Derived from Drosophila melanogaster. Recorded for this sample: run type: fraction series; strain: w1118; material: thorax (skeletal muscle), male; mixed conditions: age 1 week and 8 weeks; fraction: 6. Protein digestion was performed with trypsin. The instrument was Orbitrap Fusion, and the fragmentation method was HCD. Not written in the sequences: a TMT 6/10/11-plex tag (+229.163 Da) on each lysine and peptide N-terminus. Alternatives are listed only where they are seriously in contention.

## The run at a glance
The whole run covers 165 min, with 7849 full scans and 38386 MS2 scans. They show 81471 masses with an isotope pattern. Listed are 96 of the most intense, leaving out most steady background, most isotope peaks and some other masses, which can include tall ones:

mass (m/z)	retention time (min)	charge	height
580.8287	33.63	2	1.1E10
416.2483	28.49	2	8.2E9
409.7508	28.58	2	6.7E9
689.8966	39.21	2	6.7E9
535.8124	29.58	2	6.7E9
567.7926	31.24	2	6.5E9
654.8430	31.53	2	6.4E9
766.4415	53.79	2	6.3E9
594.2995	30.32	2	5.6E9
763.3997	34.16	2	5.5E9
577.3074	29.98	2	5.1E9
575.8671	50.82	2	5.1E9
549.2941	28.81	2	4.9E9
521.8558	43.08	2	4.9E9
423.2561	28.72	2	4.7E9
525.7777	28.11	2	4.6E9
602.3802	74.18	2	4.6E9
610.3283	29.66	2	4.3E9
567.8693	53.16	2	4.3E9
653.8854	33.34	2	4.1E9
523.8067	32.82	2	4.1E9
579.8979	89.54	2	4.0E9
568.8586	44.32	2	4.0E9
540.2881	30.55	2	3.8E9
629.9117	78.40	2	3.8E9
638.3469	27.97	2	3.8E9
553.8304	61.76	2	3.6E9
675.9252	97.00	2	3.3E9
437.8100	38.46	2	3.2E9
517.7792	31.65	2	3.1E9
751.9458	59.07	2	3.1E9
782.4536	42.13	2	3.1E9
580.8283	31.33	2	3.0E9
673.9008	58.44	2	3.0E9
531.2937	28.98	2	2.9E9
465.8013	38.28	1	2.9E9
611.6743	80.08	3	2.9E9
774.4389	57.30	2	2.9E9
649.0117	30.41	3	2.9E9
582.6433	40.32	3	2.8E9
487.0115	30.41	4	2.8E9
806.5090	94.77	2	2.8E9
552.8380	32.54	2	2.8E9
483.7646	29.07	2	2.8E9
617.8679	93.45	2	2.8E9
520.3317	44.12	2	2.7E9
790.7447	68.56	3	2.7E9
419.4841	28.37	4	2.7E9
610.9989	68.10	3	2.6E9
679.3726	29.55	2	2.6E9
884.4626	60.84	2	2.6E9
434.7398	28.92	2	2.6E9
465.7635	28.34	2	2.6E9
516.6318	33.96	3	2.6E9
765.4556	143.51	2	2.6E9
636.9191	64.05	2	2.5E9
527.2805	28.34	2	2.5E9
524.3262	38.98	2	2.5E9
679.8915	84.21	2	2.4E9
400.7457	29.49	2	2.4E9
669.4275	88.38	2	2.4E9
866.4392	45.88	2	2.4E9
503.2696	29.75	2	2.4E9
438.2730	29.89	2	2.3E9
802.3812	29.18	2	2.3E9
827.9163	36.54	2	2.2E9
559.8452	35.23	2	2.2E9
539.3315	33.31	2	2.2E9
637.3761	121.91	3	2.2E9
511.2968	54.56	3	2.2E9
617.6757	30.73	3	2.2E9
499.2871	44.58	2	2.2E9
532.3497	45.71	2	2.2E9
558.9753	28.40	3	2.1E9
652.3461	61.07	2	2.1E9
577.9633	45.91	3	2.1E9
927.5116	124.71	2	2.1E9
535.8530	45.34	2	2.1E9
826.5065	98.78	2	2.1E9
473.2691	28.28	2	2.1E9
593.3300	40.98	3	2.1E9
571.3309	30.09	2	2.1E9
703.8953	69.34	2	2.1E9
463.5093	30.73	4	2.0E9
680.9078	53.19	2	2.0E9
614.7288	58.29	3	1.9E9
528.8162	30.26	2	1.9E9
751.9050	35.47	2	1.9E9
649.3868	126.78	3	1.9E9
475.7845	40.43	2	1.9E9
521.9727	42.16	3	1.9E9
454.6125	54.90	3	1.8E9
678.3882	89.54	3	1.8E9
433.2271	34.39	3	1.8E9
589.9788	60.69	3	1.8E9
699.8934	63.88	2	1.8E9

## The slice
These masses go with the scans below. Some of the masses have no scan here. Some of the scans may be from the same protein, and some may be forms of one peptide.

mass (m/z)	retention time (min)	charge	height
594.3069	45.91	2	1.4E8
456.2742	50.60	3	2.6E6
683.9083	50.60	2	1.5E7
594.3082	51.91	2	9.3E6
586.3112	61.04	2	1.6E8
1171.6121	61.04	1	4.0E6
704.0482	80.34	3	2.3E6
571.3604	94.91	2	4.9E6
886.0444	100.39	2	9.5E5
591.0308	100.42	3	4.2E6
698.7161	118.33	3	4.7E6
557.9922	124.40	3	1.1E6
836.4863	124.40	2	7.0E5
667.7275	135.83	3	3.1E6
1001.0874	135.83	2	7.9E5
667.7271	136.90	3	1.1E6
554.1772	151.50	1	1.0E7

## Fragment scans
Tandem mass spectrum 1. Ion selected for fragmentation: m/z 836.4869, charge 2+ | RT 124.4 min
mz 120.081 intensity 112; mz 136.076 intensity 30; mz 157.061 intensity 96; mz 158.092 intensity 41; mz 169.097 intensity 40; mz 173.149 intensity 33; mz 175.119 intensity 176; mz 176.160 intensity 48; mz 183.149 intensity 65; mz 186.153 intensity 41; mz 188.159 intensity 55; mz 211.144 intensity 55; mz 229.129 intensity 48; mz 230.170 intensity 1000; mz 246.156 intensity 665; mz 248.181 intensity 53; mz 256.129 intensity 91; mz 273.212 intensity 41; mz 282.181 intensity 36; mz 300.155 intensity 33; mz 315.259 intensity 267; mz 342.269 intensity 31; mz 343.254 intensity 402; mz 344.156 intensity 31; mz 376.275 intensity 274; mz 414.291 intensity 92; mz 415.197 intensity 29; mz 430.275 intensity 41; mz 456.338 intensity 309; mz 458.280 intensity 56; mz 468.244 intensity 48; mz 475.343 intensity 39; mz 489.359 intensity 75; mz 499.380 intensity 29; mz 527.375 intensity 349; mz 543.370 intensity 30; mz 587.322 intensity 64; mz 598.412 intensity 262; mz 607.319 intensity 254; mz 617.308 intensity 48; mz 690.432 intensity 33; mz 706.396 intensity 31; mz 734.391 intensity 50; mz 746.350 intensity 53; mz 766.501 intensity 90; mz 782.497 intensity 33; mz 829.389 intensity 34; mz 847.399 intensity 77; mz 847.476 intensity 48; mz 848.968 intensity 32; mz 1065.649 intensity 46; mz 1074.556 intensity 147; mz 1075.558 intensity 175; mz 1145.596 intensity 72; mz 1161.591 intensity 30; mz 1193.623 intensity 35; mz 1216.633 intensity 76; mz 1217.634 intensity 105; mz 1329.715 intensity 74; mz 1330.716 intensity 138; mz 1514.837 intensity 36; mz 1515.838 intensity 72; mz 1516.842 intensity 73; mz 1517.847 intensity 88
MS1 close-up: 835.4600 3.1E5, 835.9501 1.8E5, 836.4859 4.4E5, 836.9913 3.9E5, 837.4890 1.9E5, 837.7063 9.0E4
Peptide call: ILAAPALADFVDAR
Conf.: 99%
Alternatives: n/a
Ions assigned: immonium F 120.081, y1-NH3+ 158.092, int. AP 169.097, y1+ 175.119, y2-NH3+ 229.129, whole tag 230.170, y2+ 246.156, int. PAL 282.181, int. LAD 300.155, a1+ 315.259, b1+ 343.254, y3-NH3+ 344.156, b2+ 456.338, int. PALAD 468.244, a3+ 499.380, b3+ 527.375, b4+ 598.412, y5+ 607.319, b6+ 766.501, b9+ 1065.649, y10+ 1074.556, y10+ isotope 1075.558, y11+ 1145.596, y12+ 1216.633, y12+ isotope 1217.634, y13+ 1329.715

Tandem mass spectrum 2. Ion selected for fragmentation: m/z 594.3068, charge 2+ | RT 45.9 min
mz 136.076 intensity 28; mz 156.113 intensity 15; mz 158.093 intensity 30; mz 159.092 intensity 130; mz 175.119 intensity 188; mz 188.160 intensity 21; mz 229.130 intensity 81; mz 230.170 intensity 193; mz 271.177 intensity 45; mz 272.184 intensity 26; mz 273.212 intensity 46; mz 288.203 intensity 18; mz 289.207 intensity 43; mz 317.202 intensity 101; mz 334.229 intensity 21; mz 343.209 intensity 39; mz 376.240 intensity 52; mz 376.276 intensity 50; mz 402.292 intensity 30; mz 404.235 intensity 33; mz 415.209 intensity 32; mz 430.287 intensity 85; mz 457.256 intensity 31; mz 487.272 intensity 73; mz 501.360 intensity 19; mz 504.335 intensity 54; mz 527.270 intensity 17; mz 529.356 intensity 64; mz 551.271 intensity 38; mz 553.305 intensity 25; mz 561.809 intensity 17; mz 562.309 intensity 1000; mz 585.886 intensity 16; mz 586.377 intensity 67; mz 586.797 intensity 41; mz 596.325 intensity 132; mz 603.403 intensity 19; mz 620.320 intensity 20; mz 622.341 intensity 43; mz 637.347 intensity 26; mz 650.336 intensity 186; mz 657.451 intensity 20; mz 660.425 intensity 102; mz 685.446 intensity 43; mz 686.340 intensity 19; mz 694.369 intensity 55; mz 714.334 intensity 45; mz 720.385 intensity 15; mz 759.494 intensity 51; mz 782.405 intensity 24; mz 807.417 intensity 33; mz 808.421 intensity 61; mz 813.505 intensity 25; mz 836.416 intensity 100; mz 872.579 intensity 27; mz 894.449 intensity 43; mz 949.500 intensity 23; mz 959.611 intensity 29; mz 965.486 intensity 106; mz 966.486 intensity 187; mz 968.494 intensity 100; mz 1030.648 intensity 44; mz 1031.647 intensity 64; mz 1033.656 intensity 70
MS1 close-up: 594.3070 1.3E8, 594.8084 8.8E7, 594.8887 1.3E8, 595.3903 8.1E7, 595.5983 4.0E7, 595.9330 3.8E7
Peptide call: SSM[Oxidation]YWLR
Conf.: 99%
Alternatives: n/a
Ions assigned: immonium Y 136.076, y1-NH3+ 158.093, immonium W 159.092, y1+ 175.119, whole tag 230.170, y2-NH3+ 271.177, y2+ 288.203, a1+ 289.207, b1+ 317.202, a2+ 376.240, b2+ 404.235, y3-NH3+ 457.256, b3-CH4SO+ 487.272, b3+ 551.271, precursor-CH4SO++ 562.309, y4-NH3+ 620.320, y4+ 637.347, b4-CH4SO+ 650.336, a4+ 686.340, b4+ 714.334, y5-CH4SO+ 720.385, y6-CH4SO+ 807.417, b5-CH4SO+ 836.416, b6-CH4SO+ 949.500
Likely co-fragmented peptide: SLVGVQK [z=2] - y1+ 376.276, b2+ 430.287, y2+ 504.335, b3+ 529.356, b4+ 586.377, y3+ 603.403, y4+ 660.425, b5+ 685.446, y5+ 759.494, b6+ 813.505, y6+ 872.579

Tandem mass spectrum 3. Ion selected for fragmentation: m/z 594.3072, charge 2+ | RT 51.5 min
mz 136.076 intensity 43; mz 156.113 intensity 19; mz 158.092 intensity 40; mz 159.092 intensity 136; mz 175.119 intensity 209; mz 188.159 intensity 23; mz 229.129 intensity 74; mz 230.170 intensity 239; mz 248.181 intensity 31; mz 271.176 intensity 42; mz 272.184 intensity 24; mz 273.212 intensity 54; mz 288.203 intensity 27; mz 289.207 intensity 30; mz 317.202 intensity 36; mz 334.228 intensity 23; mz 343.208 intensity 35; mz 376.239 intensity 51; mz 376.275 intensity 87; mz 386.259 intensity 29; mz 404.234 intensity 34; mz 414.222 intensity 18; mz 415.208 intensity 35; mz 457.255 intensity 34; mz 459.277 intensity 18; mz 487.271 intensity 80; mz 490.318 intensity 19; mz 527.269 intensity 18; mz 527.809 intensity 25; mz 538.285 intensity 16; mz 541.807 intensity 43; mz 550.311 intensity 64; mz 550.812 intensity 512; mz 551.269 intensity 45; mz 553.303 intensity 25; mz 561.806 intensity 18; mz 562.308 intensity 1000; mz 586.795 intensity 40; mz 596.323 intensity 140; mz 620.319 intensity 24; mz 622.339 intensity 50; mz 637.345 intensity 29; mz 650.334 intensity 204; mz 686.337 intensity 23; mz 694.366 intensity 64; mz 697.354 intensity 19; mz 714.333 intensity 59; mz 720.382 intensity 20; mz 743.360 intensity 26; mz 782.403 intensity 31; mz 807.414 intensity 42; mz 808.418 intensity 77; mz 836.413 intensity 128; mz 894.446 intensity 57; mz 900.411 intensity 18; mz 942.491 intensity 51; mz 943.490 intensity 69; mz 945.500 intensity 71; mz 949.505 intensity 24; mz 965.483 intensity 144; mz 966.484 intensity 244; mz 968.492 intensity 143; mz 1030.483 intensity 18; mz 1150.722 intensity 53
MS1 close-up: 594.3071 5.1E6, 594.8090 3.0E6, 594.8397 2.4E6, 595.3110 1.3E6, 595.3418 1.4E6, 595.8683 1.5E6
The same precursor as scan 2, but 6 min later. The peaks in common include scan 2's b1+, b2+, b3+, b4+, y1+, y2+ and y4+.
Peptide call: SSM[Oxidation]YWLR
Conf.: 99%
Alternatives: n/a
Ions assigned: immonium Y 136.076, y1-NH3+ 158.092, immonium W 159.092, y1+ 175.119, whole tag 230.170, y2-NH3+ 271.176, y2+ 288.203, a1+ 289.207, b1+ 317.202, a2+ 376.239, b2+ 404.234, y3-NH3+ 457.255, b3-CH4SO+ 487.271, b3+ 551.269, precursor-CH4SO++ 562.308, y4-NH3+ 620.319, y4+ 637.345, b4-CH4SO+ 650.334, a4+ 686.337, b4+ 714.333, y5-CH4SO+ 720.382, y6-CH4SO+ 807.414, b5-CH4SO+ 836.413, b5+ 900.411

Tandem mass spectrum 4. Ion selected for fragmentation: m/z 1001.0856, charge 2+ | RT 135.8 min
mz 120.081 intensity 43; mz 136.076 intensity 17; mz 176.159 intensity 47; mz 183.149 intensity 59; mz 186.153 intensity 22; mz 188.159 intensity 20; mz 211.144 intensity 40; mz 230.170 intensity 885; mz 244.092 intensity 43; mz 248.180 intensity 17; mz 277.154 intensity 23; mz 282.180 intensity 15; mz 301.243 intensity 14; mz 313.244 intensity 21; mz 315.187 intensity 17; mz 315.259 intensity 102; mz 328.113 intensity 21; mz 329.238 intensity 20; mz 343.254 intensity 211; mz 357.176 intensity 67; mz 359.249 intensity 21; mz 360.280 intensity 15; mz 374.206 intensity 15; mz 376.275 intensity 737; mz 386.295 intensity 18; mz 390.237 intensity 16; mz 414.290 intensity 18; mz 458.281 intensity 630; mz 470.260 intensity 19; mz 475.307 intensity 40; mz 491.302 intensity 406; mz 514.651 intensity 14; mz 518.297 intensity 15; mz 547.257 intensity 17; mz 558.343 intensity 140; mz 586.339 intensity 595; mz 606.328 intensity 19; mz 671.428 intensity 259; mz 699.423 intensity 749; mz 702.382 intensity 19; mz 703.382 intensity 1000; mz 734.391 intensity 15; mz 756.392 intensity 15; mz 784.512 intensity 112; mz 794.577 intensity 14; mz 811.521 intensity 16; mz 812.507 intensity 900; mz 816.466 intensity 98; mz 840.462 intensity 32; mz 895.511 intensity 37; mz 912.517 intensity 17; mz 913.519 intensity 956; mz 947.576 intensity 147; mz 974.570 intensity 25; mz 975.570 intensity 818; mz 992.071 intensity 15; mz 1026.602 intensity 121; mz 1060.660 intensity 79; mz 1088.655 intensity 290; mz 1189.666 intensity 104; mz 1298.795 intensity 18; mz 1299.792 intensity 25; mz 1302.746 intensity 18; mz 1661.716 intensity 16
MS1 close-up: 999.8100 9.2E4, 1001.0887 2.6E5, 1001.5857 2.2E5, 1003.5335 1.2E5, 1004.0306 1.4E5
Peptide call: LDQLIYIPLPDDK
Conf.: 99%
Alternatives: n/a
Ions assigned: immonium Y 136.076, int. IP-CO 183.149, int. IP 211.144, whole tag 230.170, int. DQ 244.092, int. IY 277.154, a1+ 315.259, int. PDD 328.113, b1+ 343.254, int. DQL 357.176, y1-NH3+ 359.249, int. YIP 374.206, y1+ 376.275, int. LIY 390.237, b2+ 458.281, int. DQLI 470.260, y2+ 491.302, int. QLIY 518.297, a3+ 558.343, b3+ 586.339, y3+ 606.328, a4+ 671.428, b4+ 699.423, y4+ 703.382, a5+ 784.512, b5+ 812.507, y5+ 816.466, y6-H2O+ 895.511, y6+ 913.519, a6+ 947.576, b6+ 975.570, y7+ 1026.602, a7+ 1060.660, b7+ 1088.655, y8+ 1189.666, b9+ 1298.795, b9+ isotope 1299.792, y9+ 1302.746

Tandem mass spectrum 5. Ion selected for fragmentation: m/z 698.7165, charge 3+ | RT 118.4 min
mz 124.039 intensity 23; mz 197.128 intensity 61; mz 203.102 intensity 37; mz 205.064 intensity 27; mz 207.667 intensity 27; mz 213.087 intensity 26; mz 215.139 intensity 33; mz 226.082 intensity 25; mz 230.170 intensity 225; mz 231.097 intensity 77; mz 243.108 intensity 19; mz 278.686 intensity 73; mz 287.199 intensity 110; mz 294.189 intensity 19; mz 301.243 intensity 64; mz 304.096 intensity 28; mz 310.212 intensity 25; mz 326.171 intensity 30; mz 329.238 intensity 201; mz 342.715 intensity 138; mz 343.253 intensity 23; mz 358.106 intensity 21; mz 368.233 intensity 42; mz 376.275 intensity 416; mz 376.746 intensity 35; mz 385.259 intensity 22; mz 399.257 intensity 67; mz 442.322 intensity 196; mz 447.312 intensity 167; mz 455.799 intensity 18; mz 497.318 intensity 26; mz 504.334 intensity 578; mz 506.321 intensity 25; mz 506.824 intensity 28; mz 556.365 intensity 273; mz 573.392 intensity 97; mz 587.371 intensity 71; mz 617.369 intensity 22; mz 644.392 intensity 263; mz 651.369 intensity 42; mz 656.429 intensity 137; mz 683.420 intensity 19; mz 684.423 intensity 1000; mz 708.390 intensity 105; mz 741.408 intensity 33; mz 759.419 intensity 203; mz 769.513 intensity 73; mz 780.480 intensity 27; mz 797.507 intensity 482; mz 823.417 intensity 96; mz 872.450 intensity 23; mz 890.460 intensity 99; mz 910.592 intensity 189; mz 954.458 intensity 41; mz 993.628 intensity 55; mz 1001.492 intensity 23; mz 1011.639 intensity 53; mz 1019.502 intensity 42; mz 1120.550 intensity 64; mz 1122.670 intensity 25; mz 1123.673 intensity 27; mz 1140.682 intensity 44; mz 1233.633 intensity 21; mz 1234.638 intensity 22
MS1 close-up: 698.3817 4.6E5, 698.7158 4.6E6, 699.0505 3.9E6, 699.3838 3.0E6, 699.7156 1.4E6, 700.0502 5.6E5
Peptide call: VINQILTEMDGM[Oxidation]GAK
Conf.: 99%
Alternatives: n/a
Ions assigned: int. LT-H2O 197.128, int. TE-CO 203.102, int. GM[Oxidation] 205.064, int. TE-H2O 213.087, int. LT 215.139, whole tag 230.170, int. TE 231.097, int. NQ 243.108, a1+ 301.243, int. MDG 304.096, b1+ 329.238, y1+ 376.275, b2+ 442.322, y2+ 447.312, y3+ 504.334, b3+ 556.365, y4-CH4SO+ 587.371, y5-CH4SO+ 644.392, y4+ 651.369, a4+ 656.429, b4+ 684.423, y5+ 708.390, y6-CH4SO+ 759.419, a5+ 769.513, b5-NH3+ 780.480, b5+ 797.507, y6+ 823.417, y7-CH4SO+ 890.460, b6+ 910.592, y7+ 954.458, b7-H2O+ 993.628, b7+ 1011.639, y8-CH4SO+ 1019.502, y9-CH4SO+ 1120.550, b8-H2O+ 1122.670, b8-H2O+ isotope 1123.673, b8+ 1140.682, y10-CH4SO+ 1233.633, y10-CH4SO+ isotope 1234.638

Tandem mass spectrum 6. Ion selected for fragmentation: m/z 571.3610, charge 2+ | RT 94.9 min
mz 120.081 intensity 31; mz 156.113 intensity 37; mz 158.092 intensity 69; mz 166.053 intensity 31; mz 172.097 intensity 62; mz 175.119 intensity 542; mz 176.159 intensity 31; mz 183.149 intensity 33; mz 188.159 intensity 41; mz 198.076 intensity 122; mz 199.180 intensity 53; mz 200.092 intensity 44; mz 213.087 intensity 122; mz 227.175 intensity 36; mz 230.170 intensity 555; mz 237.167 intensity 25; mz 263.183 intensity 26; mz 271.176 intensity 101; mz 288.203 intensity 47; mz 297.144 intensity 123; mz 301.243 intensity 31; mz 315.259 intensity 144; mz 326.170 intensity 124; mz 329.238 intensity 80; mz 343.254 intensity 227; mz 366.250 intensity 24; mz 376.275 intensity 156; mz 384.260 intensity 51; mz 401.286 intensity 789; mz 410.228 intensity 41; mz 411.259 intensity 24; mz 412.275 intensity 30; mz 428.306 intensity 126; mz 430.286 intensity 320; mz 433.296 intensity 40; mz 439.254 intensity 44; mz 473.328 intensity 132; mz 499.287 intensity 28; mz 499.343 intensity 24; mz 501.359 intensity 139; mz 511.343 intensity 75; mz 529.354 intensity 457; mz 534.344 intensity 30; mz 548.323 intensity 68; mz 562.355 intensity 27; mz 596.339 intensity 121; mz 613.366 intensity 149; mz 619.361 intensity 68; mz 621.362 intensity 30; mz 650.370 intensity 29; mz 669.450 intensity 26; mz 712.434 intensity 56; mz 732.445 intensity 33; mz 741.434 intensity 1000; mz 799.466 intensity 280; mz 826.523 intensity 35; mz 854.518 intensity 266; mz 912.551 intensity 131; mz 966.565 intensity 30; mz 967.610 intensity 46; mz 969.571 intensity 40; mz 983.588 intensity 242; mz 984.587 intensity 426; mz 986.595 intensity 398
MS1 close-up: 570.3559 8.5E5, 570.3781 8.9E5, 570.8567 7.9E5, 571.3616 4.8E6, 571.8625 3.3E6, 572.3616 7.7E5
Peptide call: LSVPDLLR
Conf.: 99%
Alternatives: n/a
Ions assigned: y1-NH3+ 158.092, y1+ 175.119, int. LL-CO 199.180, int. PD 213.087, int. LL 227.175, whole tag 230.170, y2-NH3+ 271.176, y2+ 288.203, a1+ 315.259, int. PDL 326.170, b1+ 343.254, y3-NH3+ 384.260, y3+ 401.286, b2-H2O+ 412.275, b2+ 430.286, int. PDLL 439.254, y4-NH3+ 499.287, a3+ 501.359, b3-H2O+ 511.343, b3+ 529.354, precursor-H2O++ 562.355, y5-NH3+ 596.339, y5+ 613.366, y6+ 712.434, b5+ 741.434, y7+ 799.466, a6+ 826.523, b6+ 854.518, b7+ 967.610

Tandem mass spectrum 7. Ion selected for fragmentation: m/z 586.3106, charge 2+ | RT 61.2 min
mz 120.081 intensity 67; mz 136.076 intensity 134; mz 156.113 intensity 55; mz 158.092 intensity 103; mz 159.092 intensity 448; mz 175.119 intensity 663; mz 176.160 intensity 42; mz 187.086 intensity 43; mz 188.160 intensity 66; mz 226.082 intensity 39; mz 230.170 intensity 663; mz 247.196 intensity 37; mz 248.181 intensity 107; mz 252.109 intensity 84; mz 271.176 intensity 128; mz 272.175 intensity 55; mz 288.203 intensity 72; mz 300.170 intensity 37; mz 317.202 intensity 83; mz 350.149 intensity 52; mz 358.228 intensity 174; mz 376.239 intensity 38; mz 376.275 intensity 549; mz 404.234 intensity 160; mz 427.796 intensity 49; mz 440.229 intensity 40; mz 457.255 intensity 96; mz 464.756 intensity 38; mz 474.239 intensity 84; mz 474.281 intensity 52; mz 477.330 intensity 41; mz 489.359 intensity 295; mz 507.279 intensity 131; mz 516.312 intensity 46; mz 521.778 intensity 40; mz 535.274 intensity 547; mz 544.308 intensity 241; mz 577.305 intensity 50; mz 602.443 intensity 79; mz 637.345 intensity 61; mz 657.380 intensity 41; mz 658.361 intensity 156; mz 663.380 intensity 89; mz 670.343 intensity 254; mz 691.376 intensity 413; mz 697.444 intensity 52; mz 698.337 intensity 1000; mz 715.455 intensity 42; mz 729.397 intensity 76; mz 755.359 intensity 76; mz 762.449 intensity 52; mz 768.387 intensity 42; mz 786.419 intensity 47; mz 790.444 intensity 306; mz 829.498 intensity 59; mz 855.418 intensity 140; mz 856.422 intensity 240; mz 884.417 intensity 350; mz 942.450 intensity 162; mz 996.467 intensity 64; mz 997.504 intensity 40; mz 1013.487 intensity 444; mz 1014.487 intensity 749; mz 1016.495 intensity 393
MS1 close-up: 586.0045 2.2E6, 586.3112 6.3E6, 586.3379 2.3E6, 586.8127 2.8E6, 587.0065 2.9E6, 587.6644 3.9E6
Compared with scan 2, the neutral mass is about 15.99 Da lighter. The peaks in common include scan 2's b1+, b2+, y1+, y2+ and y4+. Moved by the same mass: scan 2's b3+ to 535.274, b4+ to 698.337.
Peptide call: SSMYWLR
Conf.: 99%
Alternatives: n/a
Ions assigned: immonium Y 136.076, y1-NH3+ 158.092, immonium W 159.092, y1+ 175.119, whole tag 230.170, y2-NH3+ 271.176, y2+ 288.203, b1+ 317.202, a2+ 376.239, b2+ 404.234, y3-NH3+ 457.255, y3+ 474.281, a3+ 507.279, b3+ 535.274, precursor-H2O++ 577.305, y4+ 637.345, a4+ 670.343, b4+ 698.337, y5+ 768.387, y6+ 855.418, a5+ 856.422, b5+ 884.417, b6+ 997.504

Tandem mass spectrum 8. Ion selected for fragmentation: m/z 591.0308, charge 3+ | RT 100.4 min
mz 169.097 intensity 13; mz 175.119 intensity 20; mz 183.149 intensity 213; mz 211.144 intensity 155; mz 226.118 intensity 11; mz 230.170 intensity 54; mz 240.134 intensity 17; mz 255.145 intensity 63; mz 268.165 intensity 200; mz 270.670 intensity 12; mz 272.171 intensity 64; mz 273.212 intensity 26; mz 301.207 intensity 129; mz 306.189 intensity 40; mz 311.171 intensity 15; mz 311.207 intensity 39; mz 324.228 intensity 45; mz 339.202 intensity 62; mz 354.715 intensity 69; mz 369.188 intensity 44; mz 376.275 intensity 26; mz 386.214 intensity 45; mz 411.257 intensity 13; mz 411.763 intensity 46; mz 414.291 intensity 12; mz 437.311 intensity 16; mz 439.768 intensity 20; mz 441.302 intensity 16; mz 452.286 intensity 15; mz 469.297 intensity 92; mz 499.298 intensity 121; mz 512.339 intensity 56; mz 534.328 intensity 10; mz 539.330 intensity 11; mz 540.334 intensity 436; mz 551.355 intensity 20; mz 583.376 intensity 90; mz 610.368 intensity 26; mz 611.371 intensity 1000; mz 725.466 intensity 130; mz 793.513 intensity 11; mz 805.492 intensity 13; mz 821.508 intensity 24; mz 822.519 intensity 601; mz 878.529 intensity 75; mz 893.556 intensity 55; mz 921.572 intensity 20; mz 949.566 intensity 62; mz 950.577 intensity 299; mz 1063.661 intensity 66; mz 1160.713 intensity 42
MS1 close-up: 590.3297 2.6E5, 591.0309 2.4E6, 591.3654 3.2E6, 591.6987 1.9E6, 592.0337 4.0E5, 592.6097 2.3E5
Peptide call: APAAAPLGAPLILNPR
Conf.: 99%
Alternatives: n/a
Ions assigned: int. PA 169.097, y1+ 175.119, int. PL-CO 183.149, int. PL 211.144, int. GAP 226.118, whole tag 230.170, int. PAA 240.134, y2-NH3+ 255.145, int. PLG 268.165, y2+ 272.171, a1+ 273.212, b1+ 301.207, int. PAAA 311.171, int. PLI 324.228, int. APLG 339.202, y3-NH3+ 369.188, y3+ 386.214, y7++ 411.763, int. PLIL 437.311, a3+ 441.302, b3+ 469.297, y4+ 499.298, a4+ 512.339, b4+ 540.334, int. PLILN 551.355, a5+ 583.376, b5+ 611.371, y6+ 725.466, a7+ 793.513, y7-NH3+ 805.492, b7+ 821.508, y7+ 822.519, b8+ 878.529, y8+ 893.556, a9+ 921.572, b9+ 949.566, y9+ 950.577, y10+ 1063.661, y11+ 1160.713

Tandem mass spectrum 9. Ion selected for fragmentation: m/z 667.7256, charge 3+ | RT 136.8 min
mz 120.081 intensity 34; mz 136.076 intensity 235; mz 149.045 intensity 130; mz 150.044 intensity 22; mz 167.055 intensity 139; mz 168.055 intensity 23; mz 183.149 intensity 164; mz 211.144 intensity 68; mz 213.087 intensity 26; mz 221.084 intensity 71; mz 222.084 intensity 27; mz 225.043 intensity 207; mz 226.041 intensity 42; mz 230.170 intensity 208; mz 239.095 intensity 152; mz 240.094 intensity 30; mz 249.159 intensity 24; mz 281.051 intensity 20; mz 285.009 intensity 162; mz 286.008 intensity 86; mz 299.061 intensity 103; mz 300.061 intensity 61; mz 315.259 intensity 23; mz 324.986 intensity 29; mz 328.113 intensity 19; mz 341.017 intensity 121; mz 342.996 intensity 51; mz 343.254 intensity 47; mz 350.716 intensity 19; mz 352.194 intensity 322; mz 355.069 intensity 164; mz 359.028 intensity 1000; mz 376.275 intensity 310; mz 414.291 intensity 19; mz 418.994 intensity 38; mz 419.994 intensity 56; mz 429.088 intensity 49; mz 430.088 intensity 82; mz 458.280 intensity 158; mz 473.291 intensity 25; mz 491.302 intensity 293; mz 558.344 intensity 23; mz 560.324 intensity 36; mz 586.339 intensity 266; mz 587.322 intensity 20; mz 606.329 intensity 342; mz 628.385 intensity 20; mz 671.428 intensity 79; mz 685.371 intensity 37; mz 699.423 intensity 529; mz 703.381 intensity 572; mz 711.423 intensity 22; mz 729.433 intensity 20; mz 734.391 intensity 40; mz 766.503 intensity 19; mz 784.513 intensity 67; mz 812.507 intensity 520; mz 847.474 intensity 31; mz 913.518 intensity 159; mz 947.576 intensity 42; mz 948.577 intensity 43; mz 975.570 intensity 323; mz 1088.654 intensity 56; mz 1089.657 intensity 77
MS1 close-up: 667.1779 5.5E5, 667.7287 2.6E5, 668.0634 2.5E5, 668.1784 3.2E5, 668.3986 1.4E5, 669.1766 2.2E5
The same neutral mass as scan 4, in a different charge state. The peaks in common include scan 4's b5+, b6+, b7+, y1+, y2+, y3+, y4+ and y6+.
Peptide call: LDQLIYIPLPDDK
Conf.: 99%
Alternatives: n/a
Ions assigned: immonium Y 136.076, int. IP-CO 183.149, int. IP 211.144, int. PD 213.087, whole tag 230.170, a1+ 315.259, int. PDD 328.113, b1+ 343.254, y4++ 352.194, y1+ 376.275, b2+ 458.280, y2-H2O+ 473.291, y2+ 491.302, a3+ 558.344, b3+ 586.339, y3+ 606.329, a4+ 671.428, y4-H2O+ 685.371, b4+ 699.423, y4+ 703.381, a5+ 784.513, b5+ 812.507, y6+ 913.518, a6+ 947.576, a6+ isotope 948.577, b6+ 975.570, b7+ 1088.654

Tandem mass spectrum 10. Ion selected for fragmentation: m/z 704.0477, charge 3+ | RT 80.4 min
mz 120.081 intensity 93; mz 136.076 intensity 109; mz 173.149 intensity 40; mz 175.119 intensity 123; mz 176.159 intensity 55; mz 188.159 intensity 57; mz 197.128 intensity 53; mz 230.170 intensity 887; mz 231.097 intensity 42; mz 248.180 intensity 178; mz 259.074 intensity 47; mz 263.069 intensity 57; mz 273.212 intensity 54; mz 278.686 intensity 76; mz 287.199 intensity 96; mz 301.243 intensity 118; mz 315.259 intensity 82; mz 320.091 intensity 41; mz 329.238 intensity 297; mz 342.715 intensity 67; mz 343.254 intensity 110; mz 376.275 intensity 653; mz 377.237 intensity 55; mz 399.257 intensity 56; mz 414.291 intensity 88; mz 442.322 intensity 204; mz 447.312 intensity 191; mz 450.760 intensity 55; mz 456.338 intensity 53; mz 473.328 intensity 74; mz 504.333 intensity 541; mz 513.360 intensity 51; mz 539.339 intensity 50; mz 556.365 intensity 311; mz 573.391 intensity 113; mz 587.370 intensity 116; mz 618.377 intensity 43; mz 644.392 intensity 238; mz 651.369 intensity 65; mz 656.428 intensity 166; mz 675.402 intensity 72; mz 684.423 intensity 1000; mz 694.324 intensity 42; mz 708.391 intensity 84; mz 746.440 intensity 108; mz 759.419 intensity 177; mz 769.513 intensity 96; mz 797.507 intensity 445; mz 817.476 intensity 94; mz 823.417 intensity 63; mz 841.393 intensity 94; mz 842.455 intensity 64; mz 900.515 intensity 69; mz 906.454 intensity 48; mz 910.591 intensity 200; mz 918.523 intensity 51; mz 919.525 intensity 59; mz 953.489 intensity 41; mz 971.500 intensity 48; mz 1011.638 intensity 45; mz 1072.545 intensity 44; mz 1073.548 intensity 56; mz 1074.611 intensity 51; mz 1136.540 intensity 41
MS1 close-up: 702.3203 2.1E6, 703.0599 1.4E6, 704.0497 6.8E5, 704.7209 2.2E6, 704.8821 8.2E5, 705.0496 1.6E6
Compared with scan 5, this peptide measures about 15.99 Da heavier. Shared peaks include scan 5's b6+, b7+, y1+, y2+, y3+, y4+, y5+ and y6+.
Peptide call: VINQILTEM[Oxidation]DGM[Oxidation]GAK
Conf.: 99%
Alternatives: n/a
Ions assigned: whole tag 230.170, int. TE 231.097, int. M[Oxidation]D 263.069, a1+ 301.243, int. M[Oxidation]DG 320.091, b1+ 329.238, y1+ 376.275, b2+ 442.322, y2+ 447.312, y3+ 504.333, b3-NH3+ 539.339, b3+ 556.365, y4-CH4SO+ 587.370, y5-CH4SO+ 644.392, y4+ 651.369, a4+ 656.428, b4+ 684.423, y5+ 708.391, y6-CH4SO+ 759.419, a5+ 769.513, b5+ 797.507, y6+ 823.417, y7-CH4SO+ 906.454, b6+ 910.591, b7+ 1011.638, y9-CH4SO+ 1136.540

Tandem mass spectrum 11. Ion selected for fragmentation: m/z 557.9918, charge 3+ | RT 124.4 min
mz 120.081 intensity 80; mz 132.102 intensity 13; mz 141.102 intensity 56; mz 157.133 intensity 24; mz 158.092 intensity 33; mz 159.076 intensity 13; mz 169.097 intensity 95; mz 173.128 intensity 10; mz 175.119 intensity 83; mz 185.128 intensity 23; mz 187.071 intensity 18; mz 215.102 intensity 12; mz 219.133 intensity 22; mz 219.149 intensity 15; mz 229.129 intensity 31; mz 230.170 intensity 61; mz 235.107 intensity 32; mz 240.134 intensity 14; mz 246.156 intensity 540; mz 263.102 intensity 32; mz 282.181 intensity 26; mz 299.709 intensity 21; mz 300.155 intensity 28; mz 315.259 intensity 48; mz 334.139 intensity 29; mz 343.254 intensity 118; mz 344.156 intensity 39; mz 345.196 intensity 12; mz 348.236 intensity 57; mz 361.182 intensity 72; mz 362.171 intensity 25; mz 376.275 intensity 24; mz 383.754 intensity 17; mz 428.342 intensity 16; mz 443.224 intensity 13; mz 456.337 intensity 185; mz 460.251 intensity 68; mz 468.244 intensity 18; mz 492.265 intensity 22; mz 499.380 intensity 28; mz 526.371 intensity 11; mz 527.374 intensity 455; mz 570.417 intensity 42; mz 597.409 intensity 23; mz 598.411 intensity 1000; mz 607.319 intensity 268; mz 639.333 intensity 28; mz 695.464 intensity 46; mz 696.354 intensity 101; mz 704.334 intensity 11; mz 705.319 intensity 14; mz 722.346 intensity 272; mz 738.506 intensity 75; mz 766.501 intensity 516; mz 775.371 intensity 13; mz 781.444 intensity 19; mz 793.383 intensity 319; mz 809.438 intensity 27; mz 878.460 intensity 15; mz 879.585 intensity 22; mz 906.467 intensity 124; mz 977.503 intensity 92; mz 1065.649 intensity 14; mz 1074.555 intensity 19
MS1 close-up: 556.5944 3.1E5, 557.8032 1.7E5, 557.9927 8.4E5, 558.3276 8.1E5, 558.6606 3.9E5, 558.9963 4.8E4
The same neutral mass as scan 1, in a different charge state and at about the same time. Shared peaks include that scan's b3+, b4+, b6+, b9+, y1+, y2+, y5+ and y10+.
Peptide call: ILAAPALADFVDAR
Conf.: 99%
Alternatives: n/a
Ions assigned: immonium F 120.081, int. AP-CO 141.102, int. LA-CO 157.133, y1-NH3+ 158.092, int. AD-CO 159.076, int. AP 169.097, y1+ 175.119, int. LA 185.128, int. AD 187.071, int. VD 215.102, y2-NH3+ 229.129, whole tag 230.170, int. DF-CO 235.107, int. AAP 240.134, y2+ 246.156, int. DF 263.102, int. PAL 282.181, int. LAD 300.155, a1+ 315.259, int. ADF 334.139, b1+ 343.254, y3-NH3+ 344.156, y3+ 361.182, int. DFV 362.171, a2+ 428.342, y4-NH3+ 443.224, b2+ 456.337, y4+ 460.251, int. PALAD 468.244, a3+ 499.380, b3+ 527.374, a4+ 570.417, b4+ 598.411, y5+ 607.319, b5+ 695.464, y6-H2O+ 704.334, y6-NH3+ 705.319, y6+ 722.346, a6+ 738.506, b6+ 766.501, y7-H2O+ 775.371, y7+ 793.383, b7+ 879.585, y8+ 906.467, y9+ 977.503, b9+ 1065.649, y10+ 1074.555

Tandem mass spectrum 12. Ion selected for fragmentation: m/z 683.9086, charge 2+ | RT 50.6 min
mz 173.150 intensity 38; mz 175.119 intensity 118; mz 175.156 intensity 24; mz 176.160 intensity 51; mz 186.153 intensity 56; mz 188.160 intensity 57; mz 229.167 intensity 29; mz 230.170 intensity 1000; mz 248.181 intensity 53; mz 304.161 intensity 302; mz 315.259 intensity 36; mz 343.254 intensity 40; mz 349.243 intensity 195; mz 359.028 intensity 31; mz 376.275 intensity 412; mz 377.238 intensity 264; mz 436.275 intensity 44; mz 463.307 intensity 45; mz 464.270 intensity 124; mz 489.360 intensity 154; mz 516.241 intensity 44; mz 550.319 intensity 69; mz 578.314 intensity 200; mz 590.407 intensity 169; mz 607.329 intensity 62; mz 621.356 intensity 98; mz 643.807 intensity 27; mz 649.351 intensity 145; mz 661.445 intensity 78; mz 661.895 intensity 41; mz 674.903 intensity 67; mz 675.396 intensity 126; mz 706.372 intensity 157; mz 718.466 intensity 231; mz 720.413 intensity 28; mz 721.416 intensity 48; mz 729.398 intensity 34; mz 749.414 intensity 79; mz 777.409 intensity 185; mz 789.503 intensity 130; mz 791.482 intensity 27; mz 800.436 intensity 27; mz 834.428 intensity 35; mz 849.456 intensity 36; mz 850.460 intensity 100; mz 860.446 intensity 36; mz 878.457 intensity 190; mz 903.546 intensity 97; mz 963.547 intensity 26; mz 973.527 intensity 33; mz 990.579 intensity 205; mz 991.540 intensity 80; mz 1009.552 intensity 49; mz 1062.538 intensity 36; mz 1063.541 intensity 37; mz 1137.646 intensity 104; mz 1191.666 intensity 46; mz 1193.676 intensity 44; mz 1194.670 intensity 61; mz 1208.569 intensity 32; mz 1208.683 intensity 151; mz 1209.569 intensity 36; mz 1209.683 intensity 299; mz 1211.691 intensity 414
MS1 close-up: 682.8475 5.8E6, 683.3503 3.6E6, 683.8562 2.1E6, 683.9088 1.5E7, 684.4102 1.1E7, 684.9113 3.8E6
Peptide call: FSNAGATLK
Conf.: 99%
Alternatives: n/a
Ions assigned: whole tag 230.170, a1+ 349.243, y1+ 376.275, b1+ 377.238, a2+ 436.275, b2+ 464.270, y2+ 489.360, a3+ 550.319, b3+ 578.314, y3+ 590.407, a4+ 621.356, b4+ 649.351, y4+ 661.445, precursor-H2O++ 674.903, precursor-NH3++ 675.396, b5+ 706.372, y5+ 718.466, a6+ 749.414, b6+ 777.409, y6+ 789.503, a7+ 850.460, b7-H2O+ 860.446, b7+ 878.457, y7+ 903.546, a8+ 963.547, b8-H2O+ 973.527, y8+ 990.579, b8+ 991.540
Likely co-fragmented peptide: FTELEPDER [z=2] - y1+ 175.119, y2+ 304.161, y4+ 516.241, b3+ 607.329, b4+ 720.413, b5+ 849.456

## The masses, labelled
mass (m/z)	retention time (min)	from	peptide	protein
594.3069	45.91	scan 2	SSM[Oxidation]YWLR	UQCR-C1
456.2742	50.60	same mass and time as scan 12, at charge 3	FSNAGATLK	koi
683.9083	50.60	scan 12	FSNAGATLK	koi
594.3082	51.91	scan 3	SSM[Oxidation]YWLR	UQCR-C1
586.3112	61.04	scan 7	SSMYWLR	UQCR-C1
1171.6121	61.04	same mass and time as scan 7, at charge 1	SSMYWLR	UQCR-C1
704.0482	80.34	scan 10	VINQILTEM[Oxidation]DGM[Oxidation]GAK	TER94
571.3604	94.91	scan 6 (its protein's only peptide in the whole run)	LSVPDLLR	Fbw5 (rests on one peptide)
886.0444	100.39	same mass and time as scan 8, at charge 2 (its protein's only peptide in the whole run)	APAAAPLGAPLILNPR	how (rests on one peptide)
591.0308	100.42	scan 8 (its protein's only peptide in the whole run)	APAAAPLGAPLILNPR	how (rests on one peptide)
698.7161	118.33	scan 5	VINQILTEMDGM[Oxidation]GAK	TER94
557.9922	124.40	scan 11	ILAAPALADFVDAR	koi
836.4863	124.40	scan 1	ILAAPALADFVDAR	koi
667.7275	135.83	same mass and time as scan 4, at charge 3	LDQLIYIPLPDDK	TER94
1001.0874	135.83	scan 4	LDQLIYIPLPDDK	TER94
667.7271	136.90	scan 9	LDQLIYIPLPDDK	TER94
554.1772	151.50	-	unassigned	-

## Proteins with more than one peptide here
- Scans 1, 11 and 12: 2 peptides of Klaroid protein (koi, A0A0B4KEE4). These scans cover residues 392-400 and 556-569 of its 965 residues.
- Scans 4, 5, 9 and 10: 2 peptides of Transitional endoplasmic reticulum ATPase TER94 (TER94, Q7KN62). These scans cover residues 597-611 and 636-648 of its 801 residues.